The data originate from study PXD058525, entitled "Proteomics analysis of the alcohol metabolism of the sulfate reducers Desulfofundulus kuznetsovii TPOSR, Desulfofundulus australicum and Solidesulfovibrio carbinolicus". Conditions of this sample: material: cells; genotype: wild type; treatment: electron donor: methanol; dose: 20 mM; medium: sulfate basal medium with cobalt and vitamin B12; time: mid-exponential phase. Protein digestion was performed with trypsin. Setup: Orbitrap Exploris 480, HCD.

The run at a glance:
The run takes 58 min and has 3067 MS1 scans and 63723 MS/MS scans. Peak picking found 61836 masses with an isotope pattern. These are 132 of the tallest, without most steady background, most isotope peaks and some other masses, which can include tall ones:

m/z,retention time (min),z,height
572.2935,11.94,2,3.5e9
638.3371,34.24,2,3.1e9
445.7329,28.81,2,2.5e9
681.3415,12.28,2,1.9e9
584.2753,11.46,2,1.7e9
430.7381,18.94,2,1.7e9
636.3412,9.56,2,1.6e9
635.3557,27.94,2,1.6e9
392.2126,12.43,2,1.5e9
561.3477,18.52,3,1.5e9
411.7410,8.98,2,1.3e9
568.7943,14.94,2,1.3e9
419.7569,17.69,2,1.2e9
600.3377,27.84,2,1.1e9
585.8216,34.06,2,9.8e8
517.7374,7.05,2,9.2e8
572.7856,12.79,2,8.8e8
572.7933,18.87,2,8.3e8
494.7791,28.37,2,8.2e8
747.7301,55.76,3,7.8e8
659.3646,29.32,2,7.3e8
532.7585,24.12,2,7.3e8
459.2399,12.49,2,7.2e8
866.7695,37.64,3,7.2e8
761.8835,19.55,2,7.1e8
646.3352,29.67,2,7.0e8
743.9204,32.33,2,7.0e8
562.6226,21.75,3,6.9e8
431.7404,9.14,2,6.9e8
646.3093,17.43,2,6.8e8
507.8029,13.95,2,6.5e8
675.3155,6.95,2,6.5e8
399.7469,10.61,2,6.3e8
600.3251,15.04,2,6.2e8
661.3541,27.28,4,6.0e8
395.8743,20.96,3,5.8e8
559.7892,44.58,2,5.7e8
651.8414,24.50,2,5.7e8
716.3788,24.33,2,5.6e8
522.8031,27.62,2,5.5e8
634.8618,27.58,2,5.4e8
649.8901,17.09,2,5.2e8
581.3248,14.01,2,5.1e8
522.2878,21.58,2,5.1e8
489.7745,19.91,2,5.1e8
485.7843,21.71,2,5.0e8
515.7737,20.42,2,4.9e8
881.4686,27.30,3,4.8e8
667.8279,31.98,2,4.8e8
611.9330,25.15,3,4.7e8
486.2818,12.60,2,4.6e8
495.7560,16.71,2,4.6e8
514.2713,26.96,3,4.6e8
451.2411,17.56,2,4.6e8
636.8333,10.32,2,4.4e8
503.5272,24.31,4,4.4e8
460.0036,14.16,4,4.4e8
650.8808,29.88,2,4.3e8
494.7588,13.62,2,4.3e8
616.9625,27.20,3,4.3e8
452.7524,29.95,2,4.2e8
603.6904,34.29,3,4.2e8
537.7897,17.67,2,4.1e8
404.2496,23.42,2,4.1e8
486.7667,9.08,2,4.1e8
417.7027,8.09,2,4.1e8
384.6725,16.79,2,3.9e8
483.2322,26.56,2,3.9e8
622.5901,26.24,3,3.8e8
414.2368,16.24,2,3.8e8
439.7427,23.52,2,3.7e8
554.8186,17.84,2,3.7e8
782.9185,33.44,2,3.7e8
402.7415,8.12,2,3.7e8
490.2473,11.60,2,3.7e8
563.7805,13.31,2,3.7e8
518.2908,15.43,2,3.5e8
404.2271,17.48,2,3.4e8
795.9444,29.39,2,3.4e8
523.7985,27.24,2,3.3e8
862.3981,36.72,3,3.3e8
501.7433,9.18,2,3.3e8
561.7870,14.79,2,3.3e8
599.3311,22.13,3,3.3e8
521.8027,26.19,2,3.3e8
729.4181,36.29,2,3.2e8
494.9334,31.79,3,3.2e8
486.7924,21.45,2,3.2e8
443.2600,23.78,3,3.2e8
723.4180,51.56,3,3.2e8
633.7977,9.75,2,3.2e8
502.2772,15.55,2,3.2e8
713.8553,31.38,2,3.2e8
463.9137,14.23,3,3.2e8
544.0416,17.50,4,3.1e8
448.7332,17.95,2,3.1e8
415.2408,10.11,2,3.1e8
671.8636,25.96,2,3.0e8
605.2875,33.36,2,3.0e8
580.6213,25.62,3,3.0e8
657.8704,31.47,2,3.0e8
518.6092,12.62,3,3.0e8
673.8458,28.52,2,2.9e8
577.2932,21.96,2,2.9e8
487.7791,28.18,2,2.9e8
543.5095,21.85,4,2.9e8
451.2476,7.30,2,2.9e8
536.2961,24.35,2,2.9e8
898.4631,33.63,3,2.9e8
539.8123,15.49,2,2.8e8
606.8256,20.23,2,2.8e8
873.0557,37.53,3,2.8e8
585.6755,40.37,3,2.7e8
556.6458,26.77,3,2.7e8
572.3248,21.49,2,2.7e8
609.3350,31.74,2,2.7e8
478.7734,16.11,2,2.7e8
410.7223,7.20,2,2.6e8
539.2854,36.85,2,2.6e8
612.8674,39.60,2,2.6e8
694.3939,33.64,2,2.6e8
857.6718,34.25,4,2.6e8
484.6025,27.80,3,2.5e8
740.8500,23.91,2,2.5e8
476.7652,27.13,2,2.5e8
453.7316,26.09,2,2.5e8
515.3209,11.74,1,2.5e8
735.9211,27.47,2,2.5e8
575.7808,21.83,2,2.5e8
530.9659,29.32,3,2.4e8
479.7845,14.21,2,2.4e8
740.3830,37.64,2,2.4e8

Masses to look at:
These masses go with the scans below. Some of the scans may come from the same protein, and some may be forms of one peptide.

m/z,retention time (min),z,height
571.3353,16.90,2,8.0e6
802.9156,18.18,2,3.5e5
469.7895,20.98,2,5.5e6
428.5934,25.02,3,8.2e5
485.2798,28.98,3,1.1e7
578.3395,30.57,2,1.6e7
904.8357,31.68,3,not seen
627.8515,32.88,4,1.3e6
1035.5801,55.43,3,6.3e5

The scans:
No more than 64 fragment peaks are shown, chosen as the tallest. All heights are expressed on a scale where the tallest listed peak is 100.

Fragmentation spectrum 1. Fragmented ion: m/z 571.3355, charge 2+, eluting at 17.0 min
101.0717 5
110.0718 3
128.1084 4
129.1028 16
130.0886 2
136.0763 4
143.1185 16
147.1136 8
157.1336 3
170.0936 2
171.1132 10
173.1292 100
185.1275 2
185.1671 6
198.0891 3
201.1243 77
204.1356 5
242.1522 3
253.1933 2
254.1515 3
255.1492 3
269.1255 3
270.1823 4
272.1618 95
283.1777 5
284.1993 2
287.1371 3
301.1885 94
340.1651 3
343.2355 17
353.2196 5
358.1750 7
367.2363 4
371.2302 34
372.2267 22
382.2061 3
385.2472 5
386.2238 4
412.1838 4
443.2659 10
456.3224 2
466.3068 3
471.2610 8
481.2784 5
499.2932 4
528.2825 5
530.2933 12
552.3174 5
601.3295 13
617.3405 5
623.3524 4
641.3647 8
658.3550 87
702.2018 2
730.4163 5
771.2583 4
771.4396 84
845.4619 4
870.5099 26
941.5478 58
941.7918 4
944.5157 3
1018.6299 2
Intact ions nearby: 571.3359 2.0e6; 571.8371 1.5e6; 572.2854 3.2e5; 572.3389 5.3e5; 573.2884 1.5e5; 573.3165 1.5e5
Plausible peptides:
1. TVAVIGASAAPGK 0.99
Annotated peaks:
129.1028: y1-H2O+
130.0886: y1-NH3+
143.1185: int(VA-CO)
147.1136: y1+
171.1132: int(VA)
173.1292: a2+
201.1243: b2+
204.1356: y2+
242.1522: int(IGA)
254.1515: b3-H2O+
270.1823: int(VAV)
272.1618: b3+
283.1777: y3-H2O+
284.1993: int(AVI)
287.1371: int(GASA)
301.1885: y3+
343.2355: a4+
353.2196: b4-H2O+
371.2302: b4+
372.2267: y4+
386.2238: y9++
443.2659: y5+
466.3068: b5-H2O+
530.2933: y6+
601.3295: y7+
658.3550: y8+
771.4396: y9+
870.5099: y10+
941.5478: y11+

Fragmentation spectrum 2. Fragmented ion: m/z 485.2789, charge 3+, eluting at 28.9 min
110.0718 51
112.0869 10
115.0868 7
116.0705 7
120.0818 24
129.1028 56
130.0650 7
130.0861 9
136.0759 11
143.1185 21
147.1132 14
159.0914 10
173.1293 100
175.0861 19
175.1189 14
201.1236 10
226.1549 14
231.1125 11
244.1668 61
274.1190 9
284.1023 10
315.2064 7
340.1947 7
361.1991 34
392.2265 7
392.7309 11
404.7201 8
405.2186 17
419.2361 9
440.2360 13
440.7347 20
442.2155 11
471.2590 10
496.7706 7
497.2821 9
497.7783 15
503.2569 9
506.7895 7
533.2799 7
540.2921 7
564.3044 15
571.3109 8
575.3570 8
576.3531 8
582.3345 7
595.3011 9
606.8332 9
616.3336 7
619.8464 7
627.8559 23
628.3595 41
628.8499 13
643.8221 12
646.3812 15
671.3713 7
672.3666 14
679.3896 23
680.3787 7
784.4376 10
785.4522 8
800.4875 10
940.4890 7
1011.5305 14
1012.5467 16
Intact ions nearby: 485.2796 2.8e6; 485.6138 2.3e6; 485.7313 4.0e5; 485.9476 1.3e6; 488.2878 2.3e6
Plausible peptides:
1. SLKDNIHALFAPK 0.99
Annotated peaks:
110.0718: imm(H)
120.0818: imm(F)
129.1028: y1-H2O+
130.0861: y1-NH3+
147.1132: y1+
173.1293: a2+
201.1236: b2+
226.1549: y2-H2O+
244.1668: y2+
315.2064: y3+
392.2265: y7++
404.7201: b7++
440.2360: b8++
471.2590: int(LKDN)
496.7706: b9++
497.2821: y9-NH3++
575.3570: y5+
646.3812: y6+
671.3713: b6+

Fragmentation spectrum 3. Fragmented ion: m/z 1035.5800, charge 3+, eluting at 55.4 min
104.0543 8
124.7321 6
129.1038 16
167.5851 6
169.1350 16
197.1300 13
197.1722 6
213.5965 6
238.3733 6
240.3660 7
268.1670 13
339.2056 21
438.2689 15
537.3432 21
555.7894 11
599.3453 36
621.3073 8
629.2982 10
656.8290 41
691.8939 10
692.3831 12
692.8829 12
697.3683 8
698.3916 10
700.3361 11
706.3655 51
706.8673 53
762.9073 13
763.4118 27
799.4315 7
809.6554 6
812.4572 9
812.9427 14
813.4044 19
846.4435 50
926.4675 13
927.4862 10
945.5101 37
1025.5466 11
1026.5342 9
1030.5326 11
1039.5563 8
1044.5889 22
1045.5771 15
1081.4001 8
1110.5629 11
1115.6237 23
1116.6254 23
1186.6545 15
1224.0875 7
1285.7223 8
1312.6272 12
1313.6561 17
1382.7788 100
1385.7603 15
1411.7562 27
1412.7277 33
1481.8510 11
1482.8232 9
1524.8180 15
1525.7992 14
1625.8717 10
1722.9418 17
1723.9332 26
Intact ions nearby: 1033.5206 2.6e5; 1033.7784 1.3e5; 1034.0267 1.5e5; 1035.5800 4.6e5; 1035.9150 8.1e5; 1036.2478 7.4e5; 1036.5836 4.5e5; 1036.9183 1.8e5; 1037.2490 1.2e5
Plausible peptides:
1. KIEDLPEGLDMAVIVVPVAAVVPSMEALAK 0.90
Annotated peaks:
104.0543: imm(M)
129.1038: y1-H2O+
169.1350: int(VP-CO)
197.1300: int(VP)
268.1670: int(PVA)
339.2056: int(PVAA)
537.3432: int(PVAAVV)
555.7894: b10++
599.3453: b5+
621.3073: b11++
629.2982: int(PSMEAL)
656.8290: b12++
691.8939: y14++
697.3683: b13-H2O++
706.3655: b13++
706.8673: b13++ isotope
762.9073: b14++
846.4435: y8+
945.5101: y9+
1044.5889: y10+
1110.5629: b10+
1115.6237: y11+
1116.6254: y11+ isotope
1186.6545: y12+
1285.7223: y13+
1382.7788: y14+
1481.8510: y15+
1524.8180: b14+
1722.9418: b16+
1723.9332: b16+ isotope

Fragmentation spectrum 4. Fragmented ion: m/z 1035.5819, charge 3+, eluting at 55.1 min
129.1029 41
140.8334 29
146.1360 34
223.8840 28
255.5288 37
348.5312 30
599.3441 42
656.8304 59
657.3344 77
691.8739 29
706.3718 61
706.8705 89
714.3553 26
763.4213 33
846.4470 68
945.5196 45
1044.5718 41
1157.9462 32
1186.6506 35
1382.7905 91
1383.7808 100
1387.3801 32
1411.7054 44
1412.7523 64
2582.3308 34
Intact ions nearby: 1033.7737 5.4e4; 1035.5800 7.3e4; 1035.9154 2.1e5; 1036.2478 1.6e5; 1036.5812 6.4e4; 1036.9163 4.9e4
Same precursor as scan 3 and at about the same time. The peaks in common include that scan's b5+, b12++, b13++, y8+, y9+, y10+, y12+ and y14+.
Plausible peptides:
1. KIEDLPEGLDMAVIVVPVAAVVPSMEALAK 0.90
Annotated peaks:
129.1029: y1-H2O+
599.3441: b5+
656.8304: b12++
657.3344: b12++ isotope
706.3718: b13++
706.8705: b13++ isotope
846.4470: y8+
945.5196: y9+
1044.5718: y10+
1186.6506: y12+
1382.7905: y14+
1411.7054: b13+

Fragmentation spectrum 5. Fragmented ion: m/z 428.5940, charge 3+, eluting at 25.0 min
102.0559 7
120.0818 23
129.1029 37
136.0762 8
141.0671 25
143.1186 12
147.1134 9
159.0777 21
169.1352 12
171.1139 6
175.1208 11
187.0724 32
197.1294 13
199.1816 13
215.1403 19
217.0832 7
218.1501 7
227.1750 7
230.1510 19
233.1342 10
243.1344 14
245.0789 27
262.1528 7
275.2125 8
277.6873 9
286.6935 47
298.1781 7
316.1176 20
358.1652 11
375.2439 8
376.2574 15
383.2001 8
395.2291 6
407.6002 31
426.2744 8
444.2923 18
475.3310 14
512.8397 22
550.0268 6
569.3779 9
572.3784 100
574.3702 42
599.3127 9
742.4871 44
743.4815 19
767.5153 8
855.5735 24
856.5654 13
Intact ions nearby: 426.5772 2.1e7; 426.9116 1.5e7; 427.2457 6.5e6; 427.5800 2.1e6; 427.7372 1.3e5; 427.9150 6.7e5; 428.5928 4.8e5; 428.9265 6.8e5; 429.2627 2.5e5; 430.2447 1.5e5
Plausible peptides:
1. ADEILGLPVTKK 0.99
Annotated peaks:
102.0559: imm(E)
129.1029: y1-H2O+
143.1186: int(LG-CO)
147.1134: y1+
159.0777: a2+
169.1352: int(PV-CO)
171.1139: int(LG)
187.0724: b2+
197.1294: int(PV)
199.1816: int(IL-CO)
215.1403: int(EI-CO)
217.0832: int(DE-CO)
227.1750: int(IL)
230.1510: int(TK)
243.1344: int(EI)
245.0789: int(DE)
275.2125: y2+
277.6873: y5-H2O++
286.6935: y5++
298.1781: int(PVT)
316.1176: b3+
358.1652: int(DEI)
376.2574: y3+
426.2744: int(PVTK)
475.3310: y4+
572.3784: y5+
599.3127: b6+
742.4871: y7+
855.5735: y8+

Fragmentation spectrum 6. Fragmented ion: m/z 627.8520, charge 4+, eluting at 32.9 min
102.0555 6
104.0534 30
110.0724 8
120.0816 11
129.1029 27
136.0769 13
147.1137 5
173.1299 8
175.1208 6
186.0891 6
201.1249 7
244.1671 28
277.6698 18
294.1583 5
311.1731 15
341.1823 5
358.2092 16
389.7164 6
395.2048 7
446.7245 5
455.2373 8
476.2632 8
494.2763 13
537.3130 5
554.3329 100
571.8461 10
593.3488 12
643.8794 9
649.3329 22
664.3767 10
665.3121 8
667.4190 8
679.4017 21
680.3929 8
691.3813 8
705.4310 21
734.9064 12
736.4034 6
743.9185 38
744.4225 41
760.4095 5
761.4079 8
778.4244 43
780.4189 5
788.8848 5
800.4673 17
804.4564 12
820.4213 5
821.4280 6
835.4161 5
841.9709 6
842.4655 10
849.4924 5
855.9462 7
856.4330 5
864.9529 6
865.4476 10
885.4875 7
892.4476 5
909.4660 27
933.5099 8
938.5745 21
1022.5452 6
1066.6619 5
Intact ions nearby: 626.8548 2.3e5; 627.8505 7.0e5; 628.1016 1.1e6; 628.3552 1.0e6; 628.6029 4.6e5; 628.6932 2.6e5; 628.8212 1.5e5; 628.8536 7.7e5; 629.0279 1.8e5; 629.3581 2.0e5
Plausible peptides:
1. VGHTVVANMLEAGYKGTLIPVNPK 0.99
Annotated peaks:
102.0555: imm(E)
104.0534: imm(M)
110.0724: imm(H)
129.1029: a2+
136.0769: imm(Y)
147.1137: y1+
173.1299: int(TV-CO)
186.0891: int(AN)
201.1249: int(TV)
244.1671: y2+
277.6698: y5++
294.1583: b3+
311.1731: int(PVN)
341.1823: y3-NH3+
358.2092: y3+
389.7164: b8++
395.2048: b4+
446.7245: b9-NH3++
455.2373: b9++
476.2632: b5-H2O+
494.2763: b5+
537.3130: y5-NH3+
554.3329: y5+
593.3488: b6+
643.8794: y12++
664.3767: b7+
667.4190: y6+
679.4017: y13++
734.9064: y14-H2O++
743.9185: y14++
744.4225: y14++ isotope
760.4095: b8-H2O+
761.4079: b8-NH3+
778.4244: b8+
800.4673: y15++
855.9462: b17-H2O++
856.4330: b17-NH3++
864.9529: b17++
865.4476: b17++ isotope
892.4476: b9-NH3+
909.4660: b9+
938.5745: y9+
1022.5452: b10+
1066.6619: y10+

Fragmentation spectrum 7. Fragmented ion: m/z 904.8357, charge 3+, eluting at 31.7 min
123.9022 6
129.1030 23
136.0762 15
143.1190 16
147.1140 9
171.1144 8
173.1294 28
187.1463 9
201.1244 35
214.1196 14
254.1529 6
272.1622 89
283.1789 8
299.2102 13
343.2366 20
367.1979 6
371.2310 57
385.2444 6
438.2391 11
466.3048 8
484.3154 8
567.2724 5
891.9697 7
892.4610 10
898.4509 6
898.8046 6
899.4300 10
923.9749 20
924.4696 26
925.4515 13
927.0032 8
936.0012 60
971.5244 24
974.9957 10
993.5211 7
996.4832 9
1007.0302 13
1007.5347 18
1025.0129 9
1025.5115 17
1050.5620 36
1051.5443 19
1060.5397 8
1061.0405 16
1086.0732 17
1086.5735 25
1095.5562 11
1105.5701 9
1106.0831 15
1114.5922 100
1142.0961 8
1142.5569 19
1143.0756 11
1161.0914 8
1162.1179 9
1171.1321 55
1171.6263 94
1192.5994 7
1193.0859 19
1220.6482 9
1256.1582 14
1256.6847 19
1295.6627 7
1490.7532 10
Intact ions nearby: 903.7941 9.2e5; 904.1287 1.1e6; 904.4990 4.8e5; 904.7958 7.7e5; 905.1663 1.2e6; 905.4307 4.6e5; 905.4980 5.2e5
Plausible peptides:
1. TVAVIGASAAPGKVGHTVVANMLEAGYK selected as M+1 0.99
Annotated peaks:
129.1030: y1-H2O+
136.0762: imm(Y)
143.1190: int(VA-CO)
147.1140: y1+
171.1144: int(VA)
173.1294: a2+
201.1244: b2+
254.1529: b3-H2O+
272.1622: b3+
283.1789: int(PGK)
343.2366: a4+
367.1979: y3+
371.2310: b4+
438.2391: y4+
466.3048: b5-H2O+
484.3154: b5+
567.2724: y5+
898.8046: parent-NH3+++
925.4515: y8+
927.0032: y18-H2O++
936.0012: y18++
971.5244: y19++
996.4832: y9+
1007.0302: y20++
1007.5347: b22-H2O++
1050.5620: y21++
1086.0732: y22++
1086.5735: y22++ isotope
1095.5562: y10+
1105.5701: y23-H2O++
1106.0831: y23-NH3++
1114.5922: y23++
1162.1179: y24-H2O++
1171.1321: y24++
1171.6263: y24++ isotope
1220.6482: y25++
1256.1582: y26++
1295.6627: y12+

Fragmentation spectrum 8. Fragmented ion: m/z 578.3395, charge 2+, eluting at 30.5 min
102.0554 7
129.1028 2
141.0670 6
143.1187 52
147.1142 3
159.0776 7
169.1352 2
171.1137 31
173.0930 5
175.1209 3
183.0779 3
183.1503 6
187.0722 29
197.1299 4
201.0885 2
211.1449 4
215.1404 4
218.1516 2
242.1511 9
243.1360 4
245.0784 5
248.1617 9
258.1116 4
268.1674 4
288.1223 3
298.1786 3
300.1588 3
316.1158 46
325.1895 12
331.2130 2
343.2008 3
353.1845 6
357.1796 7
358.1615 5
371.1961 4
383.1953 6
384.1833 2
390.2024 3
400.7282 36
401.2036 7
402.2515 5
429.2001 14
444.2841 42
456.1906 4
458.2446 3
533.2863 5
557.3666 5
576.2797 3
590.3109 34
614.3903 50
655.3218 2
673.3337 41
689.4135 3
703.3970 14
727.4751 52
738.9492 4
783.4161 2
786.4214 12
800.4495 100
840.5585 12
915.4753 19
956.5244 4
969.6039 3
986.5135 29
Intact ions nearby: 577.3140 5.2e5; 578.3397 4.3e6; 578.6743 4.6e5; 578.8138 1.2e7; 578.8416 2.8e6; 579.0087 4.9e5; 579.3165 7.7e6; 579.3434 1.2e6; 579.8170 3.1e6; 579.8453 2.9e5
Relative to scan 5, the neutral mass is about 128.10 Da lighter. Recurring here: that scan's b2+, b3+ and y1+. Shifted by that mass: scan 5's y3+ to 248.1617 (y2+ here), y5+ to 444.2841 (y4+ here), y7+ to 614.3903 (y6+ here), y8+ to 727.4751 (y7+ here).
Plausible peptides:
1. ADEILGLPVTK 0.99
Annotated peaks:
102.0554: imm(E)
129.1028: y1-H2O+
147.1142: y1+
159.0776: a2+
187.0722: b2+
248.1617: y2+
268.1674: int(GLP)
288.1223: a3+
298.1786: int(PVT)
316.1158: b3+
358.1615: int(DEI)
401.2036: a4+
429.2001: b4+
444.2841: y4+
557.3666: y5+
614.3903: y6+
727.4751: y7+
840.5585: y8+
969.6039: y9+
Looks chimeric with: GIADPLGMAGVR (2+, m/z 578.82): b2+ 171.1137, y1+ 175.1209, b3+ 242.1511, y3+ 331.2130, b4+ 357.1796, y5+ 533.2863, y6+ 590.3109, y7+ 703.3970, y8+ 800.4495, y9+ 915.4753, y10+ 986.5135

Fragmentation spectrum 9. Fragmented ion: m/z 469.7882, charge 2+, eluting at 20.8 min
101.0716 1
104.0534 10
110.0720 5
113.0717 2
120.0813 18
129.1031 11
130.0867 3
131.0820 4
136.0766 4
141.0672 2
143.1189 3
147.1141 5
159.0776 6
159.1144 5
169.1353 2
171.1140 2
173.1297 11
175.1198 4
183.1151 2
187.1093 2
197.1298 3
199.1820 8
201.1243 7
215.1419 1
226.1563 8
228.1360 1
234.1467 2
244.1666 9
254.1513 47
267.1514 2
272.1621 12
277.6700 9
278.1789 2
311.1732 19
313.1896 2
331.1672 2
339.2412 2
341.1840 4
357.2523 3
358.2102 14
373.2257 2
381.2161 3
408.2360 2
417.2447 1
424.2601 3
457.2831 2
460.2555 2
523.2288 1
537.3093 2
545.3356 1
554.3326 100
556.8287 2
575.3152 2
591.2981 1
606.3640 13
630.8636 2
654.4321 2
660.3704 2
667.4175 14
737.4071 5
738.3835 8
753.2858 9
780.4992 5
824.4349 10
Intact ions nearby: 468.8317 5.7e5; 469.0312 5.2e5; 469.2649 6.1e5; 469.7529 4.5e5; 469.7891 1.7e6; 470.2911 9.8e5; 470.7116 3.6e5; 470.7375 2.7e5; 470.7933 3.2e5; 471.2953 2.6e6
Compared with scan 6, this peptide measures about 1569.82 Da lighter. Recurring here: scan 6's y1+, y2+, y3+, y5+, y5++ and y6+.
Plausible peptides:
1. GTLIPVNPK 0.99
Annotated peaks:
129.1031: y1-H2O+
130.0867: y1-NH3+
131.0820: a2+
141.0672: b2-H2O+
147.1141: y1+
159.0776: b2+
169.1353: int(PV-CO)
197.1298: int(PV)
215.1419: int(TL)
226.1563: y2-H2O+
244.1666: y2+
254.1513: b3-H2O+
272.1621: b3+
277.6700: y5++
311.1732: int(PVN)
341.1840: y3-NH3+
358.2102: y3+
424.2601: int(IPVN)
457.2831: y4+
537.3093: y5-NH3+
554.3326: y5+
667.4175: y6+
780.4992: y7+
Looks chimeric with: ISMPKFSK (2+, m/z 469.27): b2+ 201.1243, y2+ 234.1467, y3+ 381.2161, y5+ 606.3640, y6+ 737.4071, y7+ 824.4349

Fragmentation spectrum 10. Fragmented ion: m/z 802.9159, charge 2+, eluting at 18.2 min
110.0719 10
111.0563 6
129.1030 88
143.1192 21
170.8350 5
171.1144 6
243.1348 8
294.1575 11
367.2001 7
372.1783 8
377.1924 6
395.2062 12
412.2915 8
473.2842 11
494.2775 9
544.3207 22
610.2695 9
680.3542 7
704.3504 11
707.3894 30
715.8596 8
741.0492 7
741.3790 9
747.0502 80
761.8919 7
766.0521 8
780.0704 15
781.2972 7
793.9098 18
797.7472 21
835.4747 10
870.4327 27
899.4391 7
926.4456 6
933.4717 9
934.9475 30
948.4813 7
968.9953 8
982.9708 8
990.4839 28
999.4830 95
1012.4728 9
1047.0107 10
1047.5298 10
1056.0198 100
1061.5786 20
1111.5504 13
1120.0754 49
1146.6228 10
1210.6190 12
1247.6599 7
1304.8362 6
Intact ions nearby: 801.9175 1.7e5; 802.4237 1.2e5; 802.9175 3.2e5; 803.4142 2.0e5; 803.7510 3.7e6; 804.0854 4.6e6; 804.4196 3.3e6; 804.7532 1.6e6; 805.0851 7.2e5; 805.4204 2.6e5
Against scan 6, this peptide measures about 903.56 Da lighter. Shared peaks include that scan's b3+, b4+ and b5+.
Plausible peptides:
1. VGHTVVANM[+15.9949]LEAGYK 0.90
Annotated peaks:
110.0719: imm(H)
129.1030: a2+
294.1575: b3+
367.2001: y3+
377.1924: b4-H2O+
395.2062: b4+
494.2775: b5+
715.8596: y13-H2O++
793.9098: parent-H2O++
948.4813: y9-CH4SO+
1012.4728: y9+
1111.5504: y10+
1146.6228: y11-CH4SO+
1210.6190: y11+

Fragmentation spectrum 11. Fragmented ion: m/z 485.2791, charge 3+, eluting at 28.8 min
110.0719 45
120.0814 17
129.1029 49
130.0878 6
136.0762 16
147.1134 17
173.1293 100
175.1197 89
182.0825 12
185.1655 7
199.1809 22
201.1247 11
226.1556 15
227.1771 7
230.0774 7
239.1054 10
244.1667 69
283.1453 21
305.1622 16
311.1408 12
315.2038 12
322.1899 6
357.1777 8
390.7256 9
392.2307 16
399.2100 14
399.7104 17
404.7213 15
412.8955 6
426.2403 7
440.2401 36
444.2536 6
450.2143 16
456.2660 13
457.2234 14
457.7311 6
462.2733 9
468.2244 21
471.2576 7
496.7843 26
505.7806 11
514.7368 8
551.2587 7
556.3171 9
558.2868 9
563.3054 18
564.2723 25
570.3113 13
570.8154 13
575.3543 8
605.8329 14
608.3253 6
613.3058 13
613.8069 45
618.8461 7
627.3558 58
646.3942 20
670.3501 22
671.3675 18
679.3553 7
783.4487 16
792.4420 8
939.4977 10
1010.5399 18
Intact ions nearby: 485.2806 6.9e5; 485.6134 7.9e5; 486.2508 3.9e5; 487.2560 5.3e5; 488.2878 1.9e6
The same precursor as scan 2 and at about the same time. Shared peaks include that scan's b7++, b8++, y1+, y2+, y3+, y5+, y6+ and y7++.
Plausible peptides:
1. SLKDNIHALFAPK 0.99
Annotated peaks:
110.0719: imm(H)
120.0814: imm(F)
129.1029: y1-H2O+
130.0878: y1-NH3+
147.1134: y1+
173.1293: a2+
201.1247: b2+
226.1556: y2-H2O+
230.0774: int(DN)
244.1667: y2+
315.2038: y3+
322.1899: int(IHA)
392.2307: y7++
404.7213: b7++
426.2403: b4-H2O+
440.2401: b8++
444.2536: b4+
456.2660: y12+++
462.2733: y4+
471.2576: int(LKDN)
496.7843: b9++
558.2868: b5+
563.3054: y10++
570.3113: b10++
570.8154: b10++ isotope
575.3543: y5+
605.8329: b11++
618.8461: y11-NH3++
627.3558: y11++
646.3942: y6+
671.3675: b6+
783.4487: y7+

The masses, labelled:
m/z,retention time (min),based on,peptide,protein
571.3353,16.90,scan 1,TVAVIGASAAPGK,Acyl-CoA synthetase (A0A4P6HLJ4)
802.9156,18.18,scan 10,VGHTVVANM[+15.9949]LEAGYK,Acyl-CoA synthetase (A0A4P6HLJ4)
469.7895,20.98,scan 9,GTLIPVNPK,Acyl-CoA synthetase (A0A4P6HLJ4)
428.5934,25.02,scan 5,ADEILGLPVTKK,Acyl-CoA synthetase (A0A4P6HLJ4)
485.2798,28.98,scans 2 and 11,SLKDNIHALFAPK,Acyl-CoA synthetase (A0A4P6HLJ4)
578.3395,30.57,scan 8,ADEILGLPVTK,Acyl-CoA synthetase (A0A4P6HLJ4)
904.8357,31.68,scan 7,TVAVIGASAAPGKVGHTVVANMLEAGYK selected as M+1,Acyl-CoA synthetase (A0A4P6HLJ4)
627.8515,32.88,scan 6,VGHTVVANMLEAGYKGTLIPVNPK,Acyl-CoA synthetase (A0A4P6HLJ4)
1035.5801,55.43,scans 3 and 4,KIEDLPEGLDMAVIVVPVAAVVPSMEALAK,Acyl-CoA synthetase (A0A4P6HLJ4)

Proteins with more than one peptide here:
- Scans 1, 2, 3, 4, 5, 6, 7, 8, 9, 10 and 11: 9 peptides of Acyl-CoA synthetase (C3Y92_09500, A0A4P6HLJ4, Solidesulfovibrio carbinolicus). These scans cover residues 2-92 of its 701 residues.